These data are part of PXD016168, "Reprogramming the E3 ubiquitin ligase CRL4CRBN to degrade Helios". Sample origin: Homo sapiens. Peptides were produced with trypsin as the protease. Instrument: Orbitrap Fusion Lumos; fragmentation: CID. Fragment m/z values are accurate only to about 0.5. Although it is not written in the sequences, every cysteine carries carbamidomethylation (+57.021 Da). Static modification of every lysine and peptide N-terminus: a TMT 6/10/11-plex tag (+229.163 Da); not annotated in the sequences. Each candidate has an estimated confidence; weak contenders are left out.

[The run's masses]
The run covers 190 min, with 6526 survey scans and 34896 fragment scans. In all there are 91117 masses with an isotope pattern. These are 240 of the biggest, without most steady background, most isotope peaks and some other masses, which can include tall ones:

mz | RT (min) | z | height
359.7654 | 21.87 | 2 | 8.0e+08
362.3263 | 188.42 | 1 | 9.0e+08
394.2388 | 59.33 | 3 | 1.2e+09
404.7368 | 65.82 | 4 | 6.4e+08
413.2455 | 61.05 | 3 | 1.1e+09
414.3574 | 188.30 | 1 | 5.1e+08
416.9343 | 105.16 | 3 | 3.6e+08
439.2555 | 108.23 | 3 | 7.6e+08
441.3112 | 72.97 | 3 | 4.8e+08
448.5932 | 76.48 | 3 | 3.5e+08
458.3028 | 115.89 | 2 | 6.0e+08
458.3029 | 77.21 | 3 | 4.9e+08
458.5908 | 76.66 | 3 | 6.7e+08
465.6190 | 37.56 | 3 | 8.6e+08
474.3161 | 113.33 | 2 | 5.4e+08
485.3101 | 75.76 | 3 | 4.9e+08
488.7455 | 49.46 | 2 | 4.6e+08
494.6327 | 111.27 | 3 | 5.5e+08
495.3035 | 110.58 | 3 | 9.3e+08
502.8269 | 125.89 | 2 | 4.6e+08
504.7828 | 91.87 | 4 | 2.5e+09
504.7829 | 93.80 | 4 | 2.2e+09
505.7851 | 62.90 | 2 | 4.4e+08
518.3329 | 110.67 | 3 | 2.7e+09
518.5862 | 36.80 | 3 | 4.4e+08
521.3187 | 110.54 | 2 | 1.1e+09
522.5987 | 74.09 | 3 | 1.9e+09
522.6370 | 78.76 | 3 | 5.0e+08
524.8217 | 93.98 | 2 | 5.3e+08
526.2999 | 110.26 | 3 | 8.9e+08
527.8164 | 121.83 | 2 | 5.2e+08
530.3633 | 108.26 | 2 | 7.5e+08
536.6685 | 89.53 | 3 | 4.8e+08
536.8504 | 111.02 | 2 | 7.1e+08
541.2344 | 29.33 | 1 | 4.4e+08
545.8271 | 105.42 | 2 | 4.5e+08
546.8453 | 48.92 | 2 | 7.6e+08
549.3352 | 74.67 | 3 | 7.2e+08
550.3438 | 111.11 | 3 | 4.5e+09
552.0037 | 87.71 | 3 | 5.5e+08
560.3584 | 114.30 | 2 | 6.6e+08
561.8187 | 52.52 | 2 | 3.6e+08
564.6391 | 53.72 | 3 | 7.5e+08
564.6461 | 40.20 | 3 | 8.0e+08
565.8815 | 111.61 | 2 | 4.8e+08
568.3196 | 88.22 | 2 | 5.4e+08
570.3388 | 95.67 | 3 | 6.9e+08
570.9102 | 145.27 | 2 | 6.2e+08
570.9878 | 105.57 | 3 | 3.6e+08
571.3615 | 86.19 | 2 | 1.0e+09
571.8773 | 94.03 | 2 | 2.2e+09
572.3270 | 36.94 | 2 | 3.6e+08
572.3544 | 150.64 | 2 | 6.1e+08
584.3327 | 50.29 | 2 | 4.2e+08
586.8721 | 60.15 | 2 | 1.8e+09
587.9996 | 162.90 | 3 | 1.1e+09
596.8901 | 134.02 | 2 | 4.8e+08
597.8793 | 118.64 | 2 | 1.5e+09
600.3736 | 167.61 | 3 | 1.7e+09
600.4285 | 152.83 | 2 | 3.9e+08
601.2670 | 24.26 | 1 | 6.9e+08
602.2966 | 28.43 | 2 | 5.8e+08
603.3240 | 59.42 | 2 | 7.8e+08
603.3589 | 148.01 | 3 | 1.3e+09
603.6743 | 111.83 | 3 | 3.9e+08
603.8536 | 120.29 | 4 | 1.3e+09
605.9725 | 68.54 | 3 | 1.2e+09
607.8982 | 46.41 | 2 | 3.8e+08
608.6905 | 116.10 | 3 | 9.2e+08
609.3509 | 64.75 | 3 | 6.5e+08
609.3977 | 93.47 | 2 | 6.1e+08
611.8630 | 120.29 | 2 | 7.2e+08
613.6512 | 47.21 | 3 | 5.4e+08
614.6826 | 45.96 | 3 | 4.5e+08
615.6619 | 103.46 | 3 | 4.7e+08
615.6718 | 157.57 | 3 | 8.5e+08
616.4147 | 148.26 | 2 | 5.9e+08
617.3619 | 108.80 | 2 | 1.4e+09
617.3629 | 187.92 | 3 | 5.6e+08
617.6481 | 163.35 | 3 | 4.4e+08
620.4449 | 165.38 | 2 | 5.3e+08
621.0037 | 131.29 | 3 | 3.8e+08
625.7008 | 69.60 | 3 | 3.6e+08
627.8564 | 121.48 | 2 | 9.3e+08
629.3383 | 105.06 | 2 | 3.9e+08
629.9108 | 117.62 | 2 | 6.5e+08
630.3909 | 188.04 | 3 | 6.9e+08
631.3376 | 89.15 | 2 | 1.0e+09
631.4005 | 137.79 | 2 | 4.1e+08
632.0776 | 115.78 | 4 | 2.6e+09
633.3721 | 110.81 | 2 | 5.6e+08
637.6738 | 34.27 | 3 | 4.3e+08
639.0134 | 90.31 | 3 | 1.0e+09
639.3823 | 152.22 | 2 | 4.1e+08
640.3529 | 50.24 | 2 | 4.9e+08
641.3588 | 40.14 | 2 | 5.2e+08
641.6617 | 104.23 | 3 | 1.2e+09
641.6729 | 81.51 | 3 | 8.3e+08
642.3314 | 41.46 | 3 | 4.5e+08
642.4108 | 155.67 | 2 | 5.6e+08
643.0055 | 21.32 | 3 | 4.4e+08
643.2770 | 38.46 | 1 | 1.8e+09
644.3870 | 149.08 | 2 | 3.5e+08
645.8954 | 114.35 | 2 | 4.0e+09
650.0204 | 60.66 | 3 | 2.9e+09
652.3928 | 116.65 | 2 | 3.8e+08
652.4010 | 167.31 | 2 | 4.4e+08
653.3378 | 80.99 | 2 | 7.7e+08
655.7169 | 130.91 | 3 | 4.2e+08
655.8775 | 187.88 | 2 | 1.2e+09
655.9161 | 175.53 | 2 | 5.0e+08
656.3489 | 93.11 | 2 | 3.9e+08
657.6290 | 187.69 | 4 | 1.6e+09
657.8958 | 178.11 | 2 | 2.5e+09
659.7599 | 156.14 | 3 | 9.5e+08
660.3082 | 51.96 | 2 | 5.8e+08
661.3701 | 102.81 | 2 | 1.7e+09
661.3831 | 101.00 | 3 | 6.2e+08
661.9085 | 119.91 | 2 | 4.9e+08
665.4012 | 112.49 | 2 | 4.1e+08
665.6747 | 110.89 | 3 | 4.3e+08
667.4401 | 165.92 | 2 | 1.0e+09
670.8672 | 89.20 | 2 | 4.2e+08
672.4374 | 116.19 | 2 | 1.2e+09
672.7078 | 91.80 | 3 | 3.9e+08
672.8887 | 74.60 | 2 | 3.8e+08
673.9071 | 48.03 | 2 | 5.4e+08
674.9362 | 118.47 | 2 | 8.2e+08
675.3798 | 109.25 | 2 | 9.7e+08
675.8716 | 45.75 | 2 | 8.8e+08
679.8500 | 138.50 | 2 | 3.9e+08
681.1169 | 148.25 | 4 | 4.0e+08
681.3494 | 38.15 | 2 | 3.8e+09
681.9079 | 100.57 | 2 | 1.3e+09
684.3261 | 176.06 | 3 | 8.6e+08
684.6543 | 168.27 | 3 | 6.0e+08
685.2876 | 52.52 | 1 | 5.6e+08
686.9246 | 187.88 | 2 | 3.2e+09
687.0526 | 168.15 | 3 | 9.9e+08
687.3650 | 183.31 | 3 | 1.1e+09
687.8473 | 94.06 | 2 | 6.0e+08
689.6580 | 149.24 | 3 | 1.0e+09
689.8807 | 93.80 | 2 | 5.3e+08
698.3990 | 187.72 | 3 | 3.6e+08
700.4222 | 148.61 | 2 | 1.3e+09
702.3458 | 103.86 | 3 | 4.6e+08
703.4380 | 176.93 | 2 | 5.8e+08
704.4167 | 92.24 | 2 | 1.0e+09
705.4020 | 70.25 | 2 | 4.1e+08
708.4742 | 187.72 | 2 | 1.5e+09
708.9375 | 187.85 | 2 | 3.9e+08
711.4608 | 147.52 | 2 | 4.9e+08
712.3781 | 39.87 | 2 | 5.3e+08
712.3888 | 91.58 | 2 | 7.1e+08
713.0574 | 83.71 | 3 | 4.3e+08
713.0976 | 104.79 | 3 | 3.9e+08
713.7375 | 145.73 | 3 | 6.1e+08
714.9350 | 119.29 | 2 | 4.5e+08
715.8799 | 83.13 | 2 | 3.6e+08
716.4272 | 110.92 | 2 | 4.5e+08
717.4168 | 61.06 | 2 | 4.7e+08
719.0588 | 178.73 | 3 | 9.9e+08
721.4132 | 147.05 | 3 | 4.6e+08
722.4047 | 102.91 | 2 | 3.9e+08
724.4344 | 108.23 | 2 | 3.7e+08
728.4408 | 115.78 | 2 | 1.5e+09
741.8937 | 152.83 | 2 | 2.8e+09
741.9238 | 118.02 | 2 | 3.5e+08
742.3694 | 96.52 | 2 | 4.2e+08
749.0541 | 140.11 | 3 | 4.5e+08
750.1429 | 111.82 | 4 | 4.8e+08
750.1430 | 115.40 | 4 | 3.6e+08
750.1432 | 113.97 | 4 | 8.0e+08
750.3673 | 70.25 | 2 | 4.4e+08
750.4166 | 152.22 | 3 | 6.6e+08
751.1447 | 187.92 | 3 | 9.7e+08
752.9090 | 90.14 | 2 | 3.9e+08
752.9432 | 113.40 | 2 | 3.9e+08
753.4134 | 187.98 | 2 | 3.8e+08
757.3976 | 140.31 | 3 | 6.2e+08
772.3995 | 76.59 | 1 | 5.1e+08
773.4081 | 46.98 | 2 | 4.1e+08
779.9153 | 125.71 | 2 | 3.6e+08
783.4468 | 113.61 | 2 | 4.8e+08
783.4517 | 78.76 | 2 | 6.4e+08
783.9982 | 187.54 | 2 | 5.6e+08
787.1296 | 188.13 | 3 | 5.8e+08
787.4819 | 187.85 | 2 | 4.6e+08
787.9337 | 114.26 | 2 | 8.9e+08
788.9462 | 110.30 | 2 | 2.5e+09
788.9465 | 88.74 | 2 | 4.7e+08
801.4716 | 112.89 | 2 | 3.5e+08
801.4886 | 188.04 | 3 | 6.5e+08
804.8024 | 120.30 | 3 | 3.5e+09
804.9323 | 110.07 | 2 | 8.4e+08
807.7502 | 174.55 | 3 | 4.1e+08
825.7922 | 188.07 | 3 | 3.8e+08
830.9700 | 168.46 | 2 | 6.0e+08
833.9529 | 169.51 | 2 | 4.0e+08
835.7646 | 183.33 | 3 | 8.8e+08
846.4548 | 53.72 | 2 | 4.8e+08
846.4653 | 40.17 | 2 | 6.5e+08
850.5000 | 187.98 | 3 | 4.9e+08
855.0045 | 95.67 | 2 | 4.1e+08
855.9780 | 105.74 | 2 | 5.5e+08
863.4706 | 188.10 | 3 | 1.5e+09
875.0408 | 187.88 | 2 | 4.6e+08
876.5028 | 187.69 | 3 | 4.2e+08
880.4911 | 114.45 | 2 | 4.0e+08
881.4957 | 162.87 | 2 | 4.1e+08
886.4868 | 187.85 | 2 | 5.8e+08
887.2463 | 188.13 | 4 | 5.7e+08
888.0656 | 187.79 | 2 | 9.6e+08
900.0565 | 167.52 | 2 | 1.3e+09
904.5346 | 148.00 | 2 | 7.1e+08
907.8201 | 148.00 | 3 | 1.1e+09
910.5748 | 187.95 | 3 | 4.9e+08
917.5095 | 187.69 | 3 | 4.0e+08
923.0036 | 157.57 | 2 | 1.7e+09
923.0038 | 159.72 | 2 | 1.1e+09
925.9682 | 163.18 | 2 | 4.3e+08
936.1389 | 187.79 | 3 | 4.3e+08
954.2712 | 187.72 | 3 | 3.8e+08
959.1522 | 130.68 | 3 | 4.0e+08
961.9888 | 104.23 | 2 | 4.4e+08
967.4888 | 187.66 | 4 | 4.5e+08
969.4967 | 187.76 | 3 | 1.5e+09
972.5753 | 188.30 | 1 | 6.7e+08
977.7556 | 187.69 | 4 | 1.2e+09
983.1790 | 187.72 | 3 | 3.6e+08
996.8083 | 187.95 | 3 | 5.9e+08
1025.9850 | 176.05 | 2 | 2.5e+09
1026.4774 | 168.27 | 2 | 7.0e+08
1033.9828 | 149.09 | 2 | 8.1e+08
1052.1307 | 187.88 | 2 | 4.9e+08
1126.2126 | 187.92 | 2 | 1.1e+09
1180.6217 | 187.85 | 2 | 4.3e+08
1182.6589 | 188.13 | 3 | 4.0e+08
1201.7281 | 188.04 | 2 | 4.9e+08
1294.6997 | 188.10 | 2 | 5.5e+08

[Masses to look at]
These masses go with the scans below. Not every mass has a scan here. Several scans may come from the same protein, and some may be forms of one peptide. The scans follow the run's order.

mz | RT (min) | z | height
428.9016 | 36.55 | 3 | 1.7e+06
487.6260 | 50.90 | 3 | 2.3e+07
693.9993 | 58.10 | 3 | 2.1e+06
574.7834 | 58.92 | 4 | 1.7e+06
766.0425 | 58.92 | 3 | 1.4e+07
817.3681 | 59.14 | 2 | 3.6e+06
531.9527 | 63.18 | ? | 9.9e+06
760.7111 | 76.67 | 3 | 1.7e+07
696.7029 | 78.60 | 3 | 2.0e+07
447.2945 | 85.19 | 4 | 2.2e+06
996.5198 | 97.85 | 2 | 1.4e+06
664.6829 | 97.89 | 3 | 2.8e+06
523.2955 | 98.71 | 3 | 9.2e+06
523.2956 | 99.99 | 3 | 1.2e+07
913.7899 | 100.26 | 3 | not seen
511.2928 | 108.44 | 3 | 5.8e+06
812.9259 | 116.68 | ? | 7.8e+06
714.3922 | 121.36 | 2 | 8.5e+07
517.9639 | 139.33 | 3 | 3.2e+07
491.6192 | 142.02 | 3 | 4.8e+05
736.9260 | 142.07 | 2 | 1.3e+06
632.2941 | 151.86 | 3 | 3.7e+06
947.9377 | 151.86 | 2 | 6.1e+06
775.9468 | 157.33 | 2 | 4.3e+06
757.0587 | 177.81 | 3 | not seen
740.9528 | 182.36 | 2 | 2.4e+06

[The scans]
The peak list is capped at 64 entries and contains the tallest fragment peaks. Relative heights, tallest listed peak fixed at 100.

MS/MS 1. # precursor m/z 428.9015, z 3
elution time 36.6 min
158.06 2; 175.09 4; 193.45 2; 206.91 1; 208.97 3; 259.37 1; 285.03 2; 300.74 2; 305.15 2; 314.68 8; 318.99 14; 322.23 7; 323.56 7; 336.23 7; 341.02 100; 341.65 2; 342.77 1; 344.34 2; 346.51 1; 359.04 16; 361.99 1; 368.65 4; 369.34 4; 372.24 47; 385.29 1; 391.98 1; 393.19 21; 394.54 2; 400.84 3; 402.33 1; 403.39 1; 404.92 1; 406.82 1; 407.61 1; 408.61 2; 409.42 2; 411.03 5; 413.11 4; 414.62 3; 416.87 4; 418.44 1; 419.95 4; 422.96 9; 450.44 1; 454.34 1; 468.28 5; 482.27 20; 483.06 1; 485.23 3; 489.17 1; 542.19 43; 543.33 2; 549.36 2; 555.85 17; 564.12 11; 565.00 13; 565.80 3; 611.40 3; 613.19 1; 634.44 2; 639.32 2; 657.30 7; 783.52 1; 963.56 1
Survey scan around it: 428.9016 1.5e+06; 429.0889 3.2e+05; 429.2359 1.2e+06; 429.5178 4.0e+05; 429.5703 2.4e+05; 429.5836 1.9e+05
Assignments: 175.09 [y1], 314.68 [b3++], 322.23 [y2], 372.24 [b4++], 400.84 [b5++], 422.96 [parent-H2O+++], 468.28 [y3-NH3], 482.27 [b6++ or b2-NH3], 485.23 [y3], 542.19 [y4], 543.33 [y4 M+1], 555.85 [b7++], 611.40 [b3-NH3], 657.30 [y5]
Sequences that fit: {"RLEDGYFR": "almost certain"}

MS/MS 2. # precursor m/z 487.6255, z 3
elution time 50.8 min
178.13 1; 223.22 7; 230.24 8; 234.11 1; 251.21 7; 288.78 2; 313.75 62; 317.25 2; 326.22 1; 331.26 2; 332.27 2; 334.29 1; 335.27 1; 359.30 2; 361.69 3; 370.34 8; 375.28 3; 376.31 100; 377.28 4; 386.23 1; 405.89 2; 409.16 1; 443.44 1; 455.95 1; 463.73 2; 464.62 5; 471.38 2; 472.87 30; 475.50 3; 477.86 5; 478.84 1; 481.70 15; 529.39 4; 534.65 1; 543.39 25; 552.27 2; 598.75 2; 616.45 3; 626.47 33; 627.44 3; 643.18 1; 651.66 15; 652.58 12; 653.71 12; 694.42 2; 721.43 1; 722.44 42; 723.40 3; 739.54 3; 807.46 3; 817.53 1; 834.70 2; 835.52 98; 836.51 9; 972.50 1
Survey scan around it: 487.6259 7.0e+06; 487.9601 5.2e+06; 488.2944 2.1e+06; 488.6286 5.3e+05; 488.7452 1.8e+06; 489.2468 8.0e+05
Assignments: 313.75 [y3++], 317.25 [b4-H2O++], 359.30 [y1-NH3], 370.34 [y4++], 376.31 [y1], 377.28 [y1 M+1], 481.70 [parent-H2O+++], 543.39 [b8++], 626.47 [y3], 627.44 [y3 M+1], 722.44 [b5], 723.40 [b5 M+1], 739.54 [y4], 835.52 [b6], 836.51 [b6 M+1]
Sequences that fit: {"YNSGALHIK": "almost certain"}

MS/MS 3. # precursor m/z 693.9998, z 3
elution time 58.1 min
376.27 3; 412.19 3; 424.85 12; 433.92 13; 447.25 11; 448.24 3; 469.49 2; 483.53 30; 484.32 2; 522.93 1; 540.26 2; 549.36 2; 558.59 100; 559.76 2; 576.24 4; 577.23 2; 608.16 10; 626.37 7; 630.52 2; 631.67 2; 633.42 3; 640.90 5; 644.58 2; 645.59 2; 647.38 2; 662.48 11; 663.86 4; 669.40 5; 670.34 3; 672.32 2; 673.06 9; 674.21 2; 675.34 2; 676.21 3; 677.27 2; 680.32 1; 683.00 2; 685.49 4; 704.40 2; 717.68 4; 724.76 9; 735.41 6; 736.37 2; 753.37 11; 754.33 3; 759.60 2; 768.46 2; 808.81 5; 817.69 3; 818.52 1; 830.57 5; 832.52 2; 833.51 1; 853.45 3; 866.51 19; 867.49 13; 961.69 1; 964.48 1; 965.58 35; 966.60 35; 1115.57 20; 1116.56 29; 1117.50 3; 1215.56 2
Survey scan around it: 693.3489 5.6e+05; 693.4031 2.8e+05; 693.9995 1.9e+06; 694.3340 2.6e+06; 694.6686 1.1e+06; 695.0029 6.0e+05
Assignments: 433.92 [b6++], 447.25 [y3], 448.24 [y3 M+1], 483.53 [b7++], 549.36 [y10-H2O++], 558.59 [y10++], 576.24 [y4], 608.16 [y11++], 647.38 [y5], 704.40 [y6], 735.41 [b5-H2O], 736.37 [b5-H2O M+1], 753.37 [b5], 754.33 [b5 M+1], 817.69 [b14++], 832.52 [y7], 833.51 [y7 M+1], 866.51 [b6], 867.49 [b6 M+1], 965.58 [b7], 1115.57 [y10]
Sequences that fit: {"YDGSTIVPGEQGAEYQH": "almost certain"}

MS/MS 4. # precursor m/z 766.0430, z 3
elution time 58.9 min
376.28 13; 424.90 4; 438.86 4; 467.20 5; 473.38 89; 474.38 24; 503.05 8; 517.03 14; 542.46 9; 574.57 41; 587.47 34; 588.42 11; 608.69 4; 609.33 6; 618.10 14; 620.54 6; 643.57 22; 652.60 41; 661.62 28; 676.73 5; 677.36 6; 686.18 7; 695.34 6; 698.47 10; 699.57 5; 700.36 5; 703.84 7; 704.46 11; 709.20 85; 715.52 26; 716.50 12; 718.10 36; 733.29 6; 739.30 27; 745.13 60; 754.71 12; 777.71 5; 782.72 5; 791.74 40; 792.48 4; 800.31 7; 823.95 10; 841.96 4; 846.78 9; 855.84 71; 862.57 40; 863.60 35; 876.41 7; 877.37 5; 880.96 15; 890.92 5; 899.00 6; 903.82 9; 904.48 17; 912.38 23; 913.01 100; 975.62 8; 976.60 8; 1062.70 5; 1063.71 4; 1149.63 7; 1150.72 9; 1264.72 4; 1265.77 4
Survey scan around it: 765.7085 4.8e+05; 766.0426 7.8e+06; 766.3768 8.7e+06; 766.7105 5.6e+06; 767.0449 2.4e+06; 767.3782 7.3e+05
Assignments: 376.28 [y1], 438.86 [b5++], 467.20 [b6++], 473.38 [y2], 474.38 [y2 M+1], 517.03 [b7++], 574.57 [b8++], 587.47 [y3], 588.42 [y3 M+1], 618.10 [b9++], 652.60 [b10-H2O++], 661.62 [b10++], 698.47 [y4-NH3], 699.57 [y4-NH3 M+1], 715.52 [y4], 716.50 [y4 M+1], 718.10 [b11++], 739.30 [b4], 791.74 [b12++], 855.84 [b13++], 862.57 [y5], 876.41 [b5], 877.37 [b5 M+1], 912.38 [b14++], 975.62 [y6], 1062.70 [y7], 1063.71 [y7 M+1], 1149.63 [y8], 1264.72 [y9], 1265.77 [y9 M+1]
Sequences that fit: {"CSM(ox)DHGVDSSIFQNPK": "almost certain"}

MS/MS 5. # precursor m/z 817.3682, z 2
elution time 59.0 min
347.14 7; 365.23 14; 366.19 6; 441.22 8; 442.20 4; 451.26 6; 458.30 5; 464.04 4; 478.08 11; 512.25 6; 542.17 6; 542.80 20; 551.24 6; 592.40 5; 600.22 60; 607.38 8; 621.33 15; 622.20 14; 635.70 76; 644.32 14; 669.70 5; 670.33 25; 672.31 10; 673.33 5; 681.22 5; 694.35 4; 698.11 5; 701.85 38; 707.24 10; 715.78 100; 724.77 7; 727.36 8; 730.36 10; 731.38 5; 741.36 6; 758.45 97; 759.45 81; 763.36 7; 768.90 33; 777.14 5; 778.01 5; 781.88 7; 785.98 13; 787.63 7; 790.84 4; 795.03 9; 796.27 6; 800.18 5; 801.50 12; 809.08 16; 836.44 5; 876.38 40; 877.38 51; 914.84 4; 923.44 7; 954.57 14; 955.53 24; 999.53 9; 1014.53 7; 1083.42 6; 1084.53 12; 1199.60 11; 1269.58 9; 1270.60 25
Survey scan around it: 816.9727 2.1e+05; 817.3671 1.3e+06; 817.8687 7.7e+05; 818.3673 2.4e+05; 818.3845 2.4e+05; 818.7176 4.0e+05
Assignments: 347.14 [y2-H2O], 365.23 [y2], 441.22 [b2-NH3], 458.30 [b2], 478.08 [b6++], 551.24 [y4], 621.33 [b3], 635.70 [b9++], 730.36 [a4], 741.36 [b4-NH3], 758.45 [b4], 876.38 [y7], 954.57 [b6], 1269.58 [b9]
Sequences that fit: {"NNYHPVEDACW": "almost certain"}

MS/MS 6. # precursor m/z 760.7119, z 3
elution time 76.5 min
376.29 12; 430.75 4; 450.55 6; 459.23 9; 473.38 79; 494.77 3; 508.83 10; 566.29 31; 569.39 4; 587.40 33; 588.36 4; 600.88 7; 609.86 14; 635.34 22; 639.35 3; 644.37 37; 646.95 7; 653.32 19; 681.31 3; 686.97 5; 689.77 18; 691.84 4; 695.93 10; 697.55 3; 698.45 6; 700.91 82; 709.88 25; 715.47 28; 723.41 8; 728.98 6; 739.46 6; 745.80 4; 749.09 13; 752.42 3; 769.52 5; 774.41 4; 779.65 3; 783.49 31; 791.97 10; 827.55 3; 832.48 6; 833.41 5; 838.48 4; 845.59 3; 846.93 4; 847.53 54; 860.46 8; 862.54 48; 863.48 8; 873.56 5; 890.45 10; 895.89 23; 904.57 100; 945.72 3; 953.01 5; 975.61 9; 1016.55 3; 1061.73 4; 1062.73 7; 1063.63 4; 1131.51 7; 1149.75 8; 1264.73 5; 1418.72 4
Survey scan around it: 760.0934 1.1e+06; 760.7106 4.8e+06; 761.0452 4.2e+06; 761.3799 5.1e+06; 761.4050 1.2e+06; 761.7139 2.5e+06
Relative to scan 4, the neutral mass is about 15.99 Da lighter. Recurring here: scan 4's y2, y3, y4, y5, y6, y7, y8 and y9. Shifted by that mass, divided by the ion's charge: that scan's b4 to 723.41, b5 to 860.46, b5++ to 430.75, b7++ to 508.83, b8++ to 566.29.
Assignments: 376.29 [y1], 430.75 [b5++], 459.23 [b2-H2O or b6++], 473.38 [y2], 508.83 [b7++], 566.29 [b8++], 569.39 [y3-H2O], 587.40 [y3], 588.36 [y3 M+1], 600.88 [b9-H2O++], 609.86 [b9++], 644.37 [b10-H2O++], 653.32 [b10++], 697.55 [y4-H2O], 698.45 [y4-NH3], 700.91 [b11-H2O++], 709.88 [b11++], 715.47 [y4], 723.41 [b4], 774.41 [b12-H2O++], 779.65 [y12++], 783.49 [b12++], 838.48 [b13-H2O++], 845.59 [y5-NH3], 847.53 [b13++], 860.46 [b5], 862.54 [y5], 863.48 [y5 M+1], 895.89 [b14-NH3++ or b14-H2O++], 904.57 [b14++], 953.01 [b15++], 975.61 [y6], 1016.55 [b7], 1062.73 [y7], 1063.63 [y7 M+1], 1131.51 [b8], 1149.75 [y8], 1264.73 [y9], 1418.72 [b11]
Sequences that fit: {"CSMDHGVDSSIFQNPK": "almost certain"}

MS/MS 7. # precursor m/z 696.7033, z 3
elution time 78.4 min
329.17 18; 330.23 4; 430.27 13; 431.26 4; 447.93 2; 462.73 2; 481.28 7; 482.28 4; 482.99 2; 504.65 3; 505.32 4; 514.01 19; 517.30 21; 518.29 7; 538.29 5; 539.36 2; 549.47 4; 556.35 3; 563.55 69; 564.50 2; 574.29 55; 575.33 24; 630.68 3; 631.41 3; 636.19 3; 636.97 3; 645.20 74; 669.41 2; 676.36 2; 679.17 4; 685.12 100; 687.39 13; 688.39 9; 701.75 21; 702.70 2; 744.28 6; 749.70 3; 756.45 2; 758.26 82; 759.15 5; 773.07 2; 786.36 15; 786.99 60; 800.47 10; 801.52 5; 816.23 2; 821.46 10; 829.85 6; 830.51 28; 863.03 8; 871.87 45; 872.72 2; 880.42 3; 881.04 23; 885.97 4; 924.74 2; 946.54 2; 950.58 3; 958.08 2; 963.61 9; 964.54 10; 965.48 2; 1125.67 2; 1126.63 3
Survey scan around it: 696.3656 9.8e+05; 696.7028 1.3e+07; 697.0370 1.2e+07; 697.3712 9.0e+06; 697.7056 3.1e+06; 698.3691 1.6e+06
Assignments: 329.17 [y3], 430.27 [y4], 431.26 [y4 M+1], 514.01 [b7++], 517.30 [y5], 518.29 [y5 M+1], 556.35 [y6-H2O], 563.55 [b8++], 574.29 [y6], 575.33 [y6 M+1], 645.20 [b9++], 669.41 [y7-H2O], 687.39 [y7], 701.75 [b10++], 758.26 [b11++], 786.36 [b12++], 800.47 [y8], 801.52 [y8 M+1], 829.85 [b13++], 880.42 [b14++], 963.61 [y9], 1125.67 [b8]
Sequences that fit: {"HDLSETNVYLIGSTPGR": "almost certain"}

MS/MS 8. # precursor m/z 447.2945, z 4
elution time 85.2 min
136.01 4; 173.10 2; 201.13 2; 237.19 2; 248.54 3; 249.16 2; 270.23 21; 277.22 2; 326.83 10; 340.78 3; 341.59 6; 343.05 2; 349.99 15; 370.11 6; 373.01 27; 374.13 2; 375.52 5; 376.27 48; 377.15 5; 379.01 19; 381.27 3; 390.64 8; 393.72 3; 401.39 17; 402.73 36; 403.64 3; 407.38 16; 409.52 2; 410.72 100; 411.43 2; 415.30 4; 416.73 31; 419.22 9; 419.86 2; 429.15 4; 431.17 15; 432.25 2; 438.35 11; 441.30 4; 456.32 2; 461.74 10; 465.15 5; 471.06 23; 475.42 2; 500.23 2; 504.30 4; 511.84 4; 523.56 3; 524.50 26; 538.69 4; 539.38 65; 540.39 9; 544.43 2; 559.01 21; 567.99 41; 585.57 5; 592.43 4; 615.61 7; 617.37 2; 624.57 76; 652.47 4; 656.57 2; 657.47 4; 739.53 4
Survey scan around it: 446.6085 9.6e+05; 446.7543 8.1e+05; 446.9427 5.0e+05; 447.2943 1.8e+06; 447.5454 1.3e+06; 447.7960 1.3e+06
Assignments: 136.01 [immonium Y], 270.23 [y2++], 326.83 [y3++], 349.99 [b5+++], 376.27 [y1], 377.15 [y1 M+1], 379.01 [b6+++], 416.73 [b7+++], 419.22 [b3++], 471.06 [b8+++], 475.42 [y6++], 524.50 [b5++], 539.38 [y2], 540.39 [y2 M+1], 559.01 [b6-H2O++], 567.99 [b6++], 624.57 [b7++], 652.47 [y3], 739.53 [y4]
Sequences that fit: {"HKLPLSLYK": "highly likely"}

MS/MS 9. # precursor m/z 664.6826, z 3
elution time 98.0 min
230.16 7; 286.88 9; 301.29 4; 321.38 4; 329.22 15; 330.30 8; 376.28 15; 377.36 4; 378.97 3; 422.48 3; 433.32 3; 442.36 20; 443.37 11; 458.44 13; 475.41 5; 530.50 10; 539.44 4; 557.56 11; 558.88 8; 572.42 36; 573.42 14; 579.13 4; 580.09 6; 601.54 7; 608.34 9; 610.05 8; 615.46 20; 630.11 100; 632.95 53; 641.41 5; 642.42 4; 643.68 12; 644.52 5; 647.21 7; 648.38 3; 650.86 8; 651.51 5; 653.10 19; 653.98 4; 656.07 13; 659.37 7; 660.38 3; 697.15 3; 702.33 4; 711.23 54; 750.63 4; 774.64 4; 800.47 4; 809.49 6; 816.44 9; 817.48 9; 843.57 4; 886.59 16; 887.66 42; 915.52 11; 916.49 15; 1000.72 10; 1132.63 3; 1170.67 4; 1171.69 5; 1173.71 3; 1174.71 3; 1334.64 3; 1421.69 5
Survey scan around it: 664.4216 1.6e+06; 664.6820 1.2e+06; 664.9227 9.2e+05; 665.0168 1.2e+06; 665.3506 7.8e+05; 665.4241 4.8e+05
Assignments: 286.88 [y3++], 376.28 [y1], 377.36 [y1 M+1], 458.44 [b6++ or y2-NH3], 475.41 [y2], 530.50 [y8-H2O++], 539.44 [y8++], 557.56 [b8-H2O++], 572.42 [y3], 573.42 [y3 M+1], 610.05 [b9++], 641.41 [y4-H2O], 659.37 [y4], 711.23 [b11++], 774.64 [y5], 816.44 [b5], 843.57 [y6-H2O], 915.52 [b6]
Sequences that fit: {"EWN(deam)GVVSESDSPVK": "highly likely"}

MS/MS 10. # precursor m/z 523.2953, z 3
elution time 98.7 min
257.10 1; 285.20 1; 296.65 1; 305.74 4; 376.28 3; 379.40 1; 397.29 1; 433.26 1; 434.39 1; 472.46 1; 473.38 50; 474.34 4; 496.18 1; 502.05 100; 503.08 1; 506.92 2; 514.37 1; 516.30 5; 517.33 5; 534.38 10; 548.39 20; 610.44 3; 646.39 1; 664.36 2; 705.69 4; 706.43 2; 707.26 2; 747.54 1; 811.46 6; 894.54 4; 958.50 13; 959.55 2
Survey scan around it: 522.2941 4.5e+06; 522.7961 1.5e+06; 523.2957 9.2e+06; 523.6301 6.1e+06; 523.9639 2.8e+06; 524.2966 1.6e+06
Assignments: 305.74 [y3++], 376.28 [y1], 473.38 [y2], 474.34 [y2 M+1], 517.33 [parent-H2O+++], 548.39 [b7++], 610.44 [y3], 664.36 [b4], 811.46 [b5], 958.50 [b6], 959.55 [b6 M+1]
Sequences that fit: {"SIM(ox)SFFHPK": "almost certain"}

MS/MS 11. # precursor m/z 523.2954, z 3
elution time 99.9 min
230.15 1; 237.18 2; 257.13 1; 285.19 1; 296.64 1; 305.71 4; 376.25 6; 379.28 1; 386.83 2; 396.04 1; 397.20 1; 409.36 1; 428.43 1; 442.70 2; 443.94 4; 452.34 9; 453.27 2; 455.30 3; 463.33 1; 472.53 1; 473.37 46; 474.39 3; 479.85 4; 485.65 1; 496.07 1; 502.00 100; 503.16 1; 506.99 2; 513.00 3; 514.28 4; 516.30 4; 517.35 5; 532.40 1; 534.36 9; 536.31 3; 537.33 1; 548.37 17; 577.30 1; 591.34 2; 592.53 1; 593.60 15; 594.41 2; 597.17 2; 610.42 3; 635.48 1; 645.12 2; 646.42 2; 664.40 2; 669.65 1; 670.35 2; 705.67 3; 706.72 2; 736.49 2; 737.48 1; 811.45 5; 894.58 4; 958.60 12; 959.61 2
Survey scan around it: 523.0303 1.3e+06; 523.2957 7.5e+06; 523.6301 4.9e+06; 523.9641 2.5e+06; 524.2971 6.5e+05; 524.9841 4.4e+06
Same precursor as scan 10. Shared peaks include scan 10's b5, b6, b7++, y1, y2, y3 and y3++.
Assignments: 305.71 [y3++], 376.25 [y1], 455.30 [y2-H2O], 473.37 [y2], 474.39 [y2 M+1], 479.85 [b6++], 517.35 [parent-H2O+++], 548.37 [b7++], 610.42 [y3], 646.42 [b4-H2O], 811.45 [b5], 958.60 [b6], 959.61 [b6 M+1]
Sequences that fit: {"SIM(ox)SFFHPK": "almost certain"}

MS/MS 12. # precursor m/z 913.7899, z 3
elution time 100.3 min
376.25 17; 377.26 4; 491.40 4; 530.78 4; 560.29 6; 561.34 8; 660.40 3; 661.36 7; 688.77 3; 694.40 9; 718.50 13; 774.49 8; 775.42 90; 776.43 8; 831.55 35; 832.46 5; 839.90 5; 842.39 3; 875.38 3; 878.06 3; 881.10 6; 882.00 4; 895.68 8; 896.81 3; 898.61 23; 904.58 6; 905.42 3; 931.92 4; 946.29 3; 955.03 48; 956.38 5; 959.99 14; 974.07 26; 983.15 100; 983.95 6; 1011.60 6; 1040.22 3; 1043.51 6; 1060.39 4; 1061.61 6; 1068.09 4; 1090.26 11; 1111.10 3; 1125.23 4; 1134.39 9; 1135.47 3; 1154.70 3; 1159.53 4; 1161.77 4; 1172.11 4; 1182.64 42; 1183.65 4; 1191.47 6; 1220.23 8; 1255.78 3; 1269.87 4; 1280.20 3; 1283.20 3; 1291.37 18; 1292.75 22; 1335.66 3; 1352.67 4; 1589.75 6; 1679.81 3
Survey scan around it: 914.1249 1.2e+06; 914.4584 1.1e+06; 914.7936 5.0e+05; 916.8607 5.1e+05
Assignments: 376.25 [y1], 377.26 [y1 M+1], 491.40 [y2], 530.78 [b7++], 561.34 [b3], 660.40 [b4], 661.36 [y4], 694.40 [b10++], 718.50 [y5], 775.42 [b5], 776.43 [b5 M+1], 831.55 [y6], 832.46 [y6 M+1], 839.90 [b12++], 904.58 [b6], 905.42 [b6 M+1], 955.03 [b14++], 974.07 [y15-H2O++], 983.15 [y15++], 1011.60 [b15++], 1040.22 [b16++], 1061.61 [y8], 1090.26 [y17++], 1125.23 [b18++], 1154.70 [y18++], 1182.64 [b19++], 1220.23 [y19++], 1335.66 [y10-NH3], 1352.67 [y10], 1679.81 [y13]
Sequences that fit: {"AMEVDERPTEQYS(fo)DIGGLDK": "highly likely"}

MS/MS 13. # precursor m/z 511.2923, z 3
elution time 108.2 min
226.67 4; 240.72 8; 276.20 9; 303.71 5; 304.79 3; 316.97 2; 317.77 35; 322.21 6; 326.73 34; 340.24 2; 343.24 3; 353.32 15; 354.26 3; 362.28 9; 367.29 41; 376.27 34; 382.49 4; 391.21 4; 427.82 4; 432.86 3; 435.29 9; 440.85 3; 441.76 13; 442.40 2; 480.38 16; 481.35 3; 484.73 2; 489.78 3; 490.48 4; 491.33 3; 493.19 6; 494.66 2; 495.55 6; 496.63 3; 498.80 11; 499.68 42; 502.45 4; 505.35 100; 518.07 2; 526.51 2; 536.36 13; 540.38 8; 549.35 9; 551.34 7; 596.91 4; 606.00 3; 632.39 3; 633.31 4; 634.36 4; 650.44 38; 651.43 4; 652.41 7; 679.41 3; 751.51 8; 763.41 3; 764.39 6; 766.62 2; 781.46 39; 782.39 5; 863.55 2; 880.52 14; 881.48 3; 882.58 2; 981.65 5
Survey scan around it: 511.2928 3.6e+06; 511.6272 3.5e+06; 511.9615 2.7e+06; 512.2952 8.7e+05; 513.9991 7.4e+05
Assignments: 240.72 [b2++], 276.20 [b3++], 322.21 [y2], 326.73 [b4++], 343.24 [b1], 367.29 [b5-H2O++], 376.27 [b5++], 435.29 [y3], 440.85 [y7++], 441.76 [b6++], 480.38 [b2], 481.35 [b2 M+1], 498.80 [b7++], 505.35 [parent-H2O+++], 536.36 [y4], 540.38 [b8-H2O++], 549.35 [b8++], 551.34 [b3], 606.00 [b9++], 632.39 [y5-H2O], 650.44 [y5], 651.43 [y5 M+1], 652.41 [b4], 679.41 [b10++], 751.51 [b5], 763.41 [y6-H2O], 764.39 [y6-NH3], 781.46 [y6], 782.39 [y6 M+1], 880.52 [y7], 881.48 [y7 M+1], 882.58 [b6], 981.65 [y8]
Sequences that fit: {"LHATVMNTLFR": "almost certain"}

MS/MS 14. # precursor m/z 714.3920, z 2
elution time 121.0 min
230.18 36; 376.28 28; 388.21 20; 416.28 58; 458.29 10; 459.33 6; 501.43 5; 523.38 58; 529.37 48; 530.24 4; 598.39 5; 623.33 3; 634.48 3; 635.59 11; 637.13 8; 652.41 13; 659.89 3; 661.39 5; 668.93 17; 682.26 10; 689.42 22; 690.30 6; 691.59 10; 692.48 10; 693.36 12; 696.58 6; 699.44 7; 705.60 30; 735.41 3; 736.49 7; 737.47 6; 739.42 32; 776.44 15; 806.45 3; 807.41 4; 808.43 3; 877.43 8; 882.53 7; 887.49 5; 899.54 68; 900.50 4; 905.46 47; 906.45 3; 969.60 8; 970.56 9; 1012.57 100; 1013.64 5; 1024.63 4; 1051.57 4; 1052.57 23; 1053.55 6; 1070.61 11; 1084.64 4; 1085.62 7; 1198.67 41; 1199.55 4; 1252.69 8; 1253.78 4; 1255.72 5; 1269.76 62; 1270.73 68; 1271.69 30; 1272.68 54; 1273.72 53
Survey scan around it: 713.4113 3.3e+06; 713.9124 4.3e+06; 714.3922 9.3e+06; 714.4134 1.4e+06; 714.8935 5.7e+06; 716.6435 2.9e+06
Assignments: 376.28 [y1], 388.21 [a1], 416.28 [b1], 501.43 [a2], 523.38 [y2], 529.37 [b2], 530.24 [b2 M+1], 634.48 [y3-H2O], 652.41 [y3], 661.39 [a3], 689.42 [b3], 690.30 [b3 M+1], 705.60 [parent-H2O++], 739.42 [y4], 776.44 [b4], 882.53 [y5-NH3], 887.49 [b5-H2O], 899.54 [y5], 900.50 [y5 M+1], 905.46 [b5], 906.45 [b5 M+1], 1012.57 [y6], 1013.64 [y6 M+1], 1024.63 [a6], 1052.57 [b6], 1053.55 [b6 M+1]
Sequences that fit: {"WLCSEFK": "almost certain"}

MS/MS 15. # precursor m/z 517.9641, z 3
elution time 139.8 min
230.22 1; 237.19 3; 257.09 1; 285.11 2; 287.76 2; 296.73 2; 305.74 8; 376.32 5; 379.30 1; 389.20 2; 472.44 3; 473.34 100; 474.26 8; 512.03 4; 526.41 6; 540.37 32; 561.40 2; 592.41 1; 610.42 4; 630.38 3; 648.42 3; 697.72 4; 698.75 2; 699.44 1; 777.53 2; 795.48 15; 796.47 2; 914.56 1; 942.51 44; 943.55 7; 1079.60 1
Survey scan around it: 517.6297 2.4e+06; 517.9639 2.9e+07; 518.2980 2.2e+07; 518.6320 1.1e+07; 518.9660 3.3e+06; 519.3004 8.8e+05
Against scan 10, the neutral mass is about 15.99 Da lighter. The peaks in common include scan 10's y1, y2, y3 and y3++. Moved by the same mass, divided by the ion's charge: scan 10's b4 to 648.42, b5 to 795.48, b6 to 942.51, b7++ to 540.37.
Assignments: 237.19 [y2++], 305.74 [y3++], 376.32 [y1], 473.34 [y2], 474.26 [y2 M+1], 512.03 [parent-H2O+++], 540.37 [b7++], 561.40 [b3], 610.42 [y3], 630.38 [b4-H2O], 648.42 [b4], 795.48 [b5], 796.47 [b5 M+1], 942.51 [b6], 943.55 [b6 M+1], 1079.60 [b7]
Sequences that fit: {"SIMSFFHPK": "almost certain"}

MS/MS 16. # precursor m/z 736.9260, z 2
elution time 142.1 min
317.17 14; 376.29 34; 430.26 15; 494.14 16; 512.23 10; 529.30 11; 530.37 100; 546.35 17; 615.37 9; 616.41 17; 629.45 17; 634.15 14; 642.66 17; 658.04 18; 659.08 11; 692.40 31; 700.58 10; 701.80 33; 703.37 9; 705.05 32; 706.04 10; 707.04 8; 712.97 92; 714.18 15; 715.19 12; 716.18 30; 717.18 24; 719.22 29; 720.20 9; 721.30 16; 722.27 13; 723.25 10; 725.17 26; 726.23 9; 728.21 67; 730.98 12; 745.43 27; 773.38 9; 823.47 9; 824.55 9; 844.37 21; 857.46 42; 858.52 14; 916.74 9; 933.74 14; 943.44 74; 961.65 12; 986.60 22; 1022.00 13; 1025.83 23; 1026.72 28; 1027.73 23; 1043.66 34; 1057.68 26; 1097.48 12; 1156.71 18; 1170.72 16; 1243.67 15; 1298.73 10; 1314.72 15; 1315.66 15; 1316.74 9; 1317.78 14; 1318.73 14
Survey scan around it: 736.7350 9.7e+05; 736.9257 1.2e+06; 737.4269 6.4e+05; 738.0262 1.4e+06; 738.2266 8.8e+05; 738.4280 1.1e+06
Assignments: 317.17 [b1], 430.26 [b2], 615.37 [y5], 616.41 [b3], 728.21 [parent-H2O++], 745.43 [b4], 857.46 [y7], 986.60 [b6], 1043.66 [y8], 1057.68 [b7], 1156.71 [y9], 1170.72 [b8], 1298.73 [b9]
Sequences that fit: {"SLWELQALQR": "almost certain"}

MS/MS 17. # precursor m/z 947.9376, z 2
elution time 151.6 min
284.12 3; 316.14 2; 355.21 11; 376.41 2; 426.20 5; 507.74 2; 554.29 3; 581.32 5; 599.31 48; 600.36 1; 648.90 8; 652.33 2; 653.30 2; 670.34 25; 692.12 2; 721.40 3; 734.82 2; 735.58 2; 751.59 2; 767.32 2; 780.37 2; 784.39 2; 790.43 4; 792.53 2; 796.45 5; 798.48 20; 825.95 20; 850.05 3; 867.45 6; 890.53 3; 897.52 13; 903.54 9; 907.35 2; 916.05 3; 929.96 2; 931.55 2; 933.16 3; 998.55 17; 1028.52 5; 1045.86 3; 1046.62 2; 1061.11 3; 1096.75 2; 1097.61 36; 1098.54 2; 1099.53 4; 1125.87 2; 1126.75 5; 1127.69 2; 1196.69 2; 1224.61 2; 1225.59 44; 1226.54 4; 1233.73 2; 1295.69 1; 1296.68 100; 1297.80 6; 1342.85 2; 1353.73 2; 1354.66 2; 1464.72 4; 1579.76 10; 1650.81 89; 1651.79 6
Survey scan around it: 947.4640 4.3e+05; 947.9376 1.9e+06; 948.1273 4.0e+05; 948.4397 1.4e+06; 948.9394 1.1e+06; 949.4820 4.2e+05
Assignments: 316.14 [y3], 581.32 [y6-H2O], 599.31 [y6], 600.36 [y6 M+1], 652.33 [y7-H2O], 670.34 [y7], 780.37 [y8-H2O], 796.45 [b4], 798.48 [y8], 867.45 [b5], 897.52 [y9], 998.55 [b6], 1028.52 [y10], 1097.61 [b7], 1098.54 [b7 M+1], 1099.53 [y11], 1225.59 [b8], 1226.54 [b8 M+1], 1296.68 [b9], 1297.80 [b9 M+1], 1464.72 [b11], 1579.76 [b12], 1650.81 [b13], 1651.79 [b13 M+1]
Sequences that fit: {"GCYWAMVQAPADAPE": "almost certain"}

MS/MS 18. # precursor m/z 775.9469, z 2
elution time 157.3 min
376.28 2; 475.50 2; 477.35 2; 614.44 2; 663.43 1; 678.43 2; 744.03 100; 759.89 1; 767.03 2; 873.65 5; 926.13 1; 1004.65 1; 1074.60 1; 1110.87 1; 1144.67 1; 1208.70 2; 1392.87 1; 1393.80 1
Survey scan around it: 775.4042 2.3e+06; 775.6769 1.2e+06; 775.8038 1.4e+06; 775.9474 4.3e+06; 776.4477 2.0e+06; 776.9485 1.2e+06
Assignments: 376.28 [y1], 477.35 [y2], 663.43 [y3], 678.43 [b4], 873.65 [y5], 1074.60 [b7]
Sequences that fit: {"LGM(ox)MPLWTK": "more likely than not", "LGMM(ox)PLWTK": "less likely"}

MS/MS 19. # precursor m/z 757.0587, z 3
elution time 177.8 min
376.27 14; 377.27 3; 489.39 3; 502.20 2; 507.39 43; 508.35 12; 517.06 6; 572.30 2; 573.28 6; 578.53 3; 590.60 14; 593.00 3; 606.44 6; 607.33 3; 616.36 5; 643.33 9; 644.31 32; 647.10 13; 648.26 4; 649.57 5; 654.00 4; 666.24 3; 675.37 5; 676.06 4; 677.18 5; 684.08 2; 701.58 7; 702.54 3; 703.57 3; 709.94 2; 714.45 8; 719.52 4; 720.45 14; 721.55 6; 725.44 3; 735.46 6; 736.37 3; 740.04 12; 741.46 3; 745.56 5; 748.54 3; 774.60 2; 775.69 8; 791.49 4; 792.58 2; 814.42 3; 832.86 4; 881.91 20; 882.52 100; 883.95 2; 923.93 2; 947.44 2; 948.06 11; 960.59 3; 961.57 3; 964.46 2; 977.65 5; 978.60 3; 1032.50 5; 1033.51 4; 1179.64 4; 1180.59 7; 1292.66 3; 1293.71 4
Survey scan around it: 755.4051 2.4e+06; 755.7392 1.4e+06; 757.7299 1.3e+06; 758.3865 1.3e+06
Assignments: 376.27 [y1], 377.27 [y1 M+1], 507.39 [y2], 508.35 [y2 M+1], 590.60 [b9++], 606.44 [y3], 607.33 [y3 M+1], 647.10 [b10++], 675.37 [b11++], 719.52 [y11++], 720.45 [y4], 721.55 [y4 M+1], 735.46 [b5], 736.37 [b5 M+1], 740.04 [b12++], 791.49 [y5], 792.58 [y5 M+1], 814.42 [b6-H2O], 881.91 [b15++], 977.65 [y7], 978.60 [y7 M+1], 1032.50 [b8], 1033.51 [b8 M+1], 1179.64 [b9], 1292.66 [b10]
Sequences that fit: {"EGTMSPEAFLGEANVMK": "almost certain"}

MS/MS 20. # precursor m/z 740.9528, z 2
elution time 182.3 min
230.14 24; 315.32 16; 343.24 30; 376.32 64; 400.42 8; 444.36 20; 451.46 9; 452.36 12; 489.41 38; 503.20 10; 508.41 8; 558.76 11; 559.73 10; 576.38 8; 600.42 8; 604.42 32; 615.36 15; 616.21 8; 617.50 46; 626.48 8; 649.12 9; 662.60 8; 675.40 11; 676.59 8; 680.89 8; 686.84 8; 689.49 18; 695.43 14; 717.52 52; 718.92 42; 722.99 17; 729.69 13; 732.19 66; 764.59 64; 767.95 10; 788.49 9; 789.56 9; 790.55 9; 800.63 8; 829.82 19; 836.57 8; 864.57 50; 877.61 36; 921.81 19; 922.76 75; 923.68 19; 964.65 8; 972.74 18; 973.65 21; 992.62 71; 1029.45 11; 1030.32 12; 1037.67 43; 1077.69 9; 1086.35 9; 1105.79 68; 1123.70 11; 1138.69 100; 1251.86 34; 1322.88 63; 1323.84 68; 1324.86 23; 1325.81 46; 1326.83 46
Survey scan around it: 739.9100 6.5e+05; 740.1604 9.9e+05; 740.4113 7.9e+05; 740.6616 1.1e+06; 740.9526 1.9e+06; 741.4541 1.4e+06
Assignments: 315.32 [a1], 343.24 [b1], 376.32 [y1], 444.36 [b2], 489.41 [y2], 576.38 [a3], 600.42 [y3-NH3], 604.42 [b3], 617.50 [y3], 689.49 [a4], 717.52 [b4], 732.19 [parent-H2O++], 764.59 [y4], 836.57 [a5], 864.57 [b5], 877.61 [y5], 964.65 [a6], 992.62 [b6], 1037.67 [y6], 1077.69 [a7], 1105.79 [b7], 1138.69 [y7]
Sequences that fit: {"LTCLFQIK": "almost certain"}

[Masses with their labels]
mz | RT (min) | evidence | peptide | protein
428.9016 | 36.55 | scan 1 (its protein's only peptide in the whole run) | RLEDGYFR | MGAT4A (rests on one peptide)
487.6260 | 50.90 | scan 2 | YNSGALHIK | TDP1
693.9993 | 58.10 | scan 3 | YDGSTIVPGEQGAEYQH | COTL1
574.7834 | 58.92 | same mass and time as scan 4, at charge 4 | CSM(ox)DHGVDSSIFQNPK | ASCC1 (or a close relative)
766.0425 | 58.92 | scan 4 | CSM(ox)DHGVDSSIFQNPK | ASCC1 (or a close relative)
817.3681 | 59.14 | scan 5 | NNYHPVEDACW | LIG1
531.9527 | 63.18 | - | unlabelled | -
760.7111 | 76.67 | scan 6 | CSMDHGVDSSIFQNPK | ASCC1 (or a close relative)
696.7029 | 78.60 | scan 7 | HDLSETNVYLIGSTPGR | TDP1
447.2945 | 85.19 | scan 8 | HKLPLSLYK | NOC4L
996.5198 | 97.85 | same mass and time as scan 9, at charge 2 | EWN(deam)GVVSESDSPVK | LIG1
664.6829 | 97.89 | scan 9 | EWN(deam)GVVSESDSPVK | LIG1
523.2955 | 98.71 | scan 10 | SIM(ox)SFFHPK | LIG1
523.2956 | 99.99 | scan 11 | SIM(ox)SFFHPK | LIG1
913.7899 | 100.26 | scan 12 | AMEVDERPTEQYS(fo)DIGGLDK | PSMC3
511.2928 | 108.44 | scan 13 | LHATVMNTLFR | ASCC1 (or a close relative)
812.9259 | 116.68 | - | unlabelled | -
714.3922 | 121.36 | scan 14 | WLCSEFK | TDP1
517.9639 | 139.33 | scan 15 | SIMSFFHPK | LIG1
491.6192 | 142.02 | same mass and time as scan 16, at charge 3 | SLWELQALQR | NOC4L
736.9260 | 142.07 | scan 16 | SLWELQALQR | NOC4L
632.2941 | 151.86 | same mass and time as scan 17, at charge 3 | GCYWAMVQAPADAPE | TAP1
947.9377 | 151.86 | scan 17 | GCYWAMVQAPADAPE | TAP1
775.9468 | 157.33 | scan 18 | LGM(ox)MPLWTK (site uncertain) | MRPL3
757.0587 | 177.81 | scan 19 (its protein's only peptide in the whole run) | EGTMSPEAFLGEANVMK | BLK (rests on one peptide)
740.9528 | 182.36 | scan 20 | LTCLFQIK | UBE3C

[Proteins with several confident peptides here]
- Scans 2, 7 and 14: 3 peptides of Tyrosyl-DNA phosphodiesterase 1 (TDP1, Q9NUW8). These scans cover residues 178-186, 345-361 and 411-417 of its 608 residues.
- Scans 4, 6 and 13: 2 peptides of Isoform 2 of Activating signal cointegrator 1 complex subunit 1 (ASCC1, Q8N9N2-2). These scans cover residues 161-176 and 276-286 of its 357 residues. Each could also come from a close relative.
- Scans 5, 9, 10, 11 and 15: 3 peptides of DNA ligase 1 (LIG1, P18858). These scans cover residues 4-12, 41-54 and 271-281 of its 919 residues.
- Scans 8 and 16: 2 peptides of Nucleolar complex protein 4 homolog (NOC4L, Q9BVI4). These scans cover residues 262-270 and 434-443 of its 516 residues.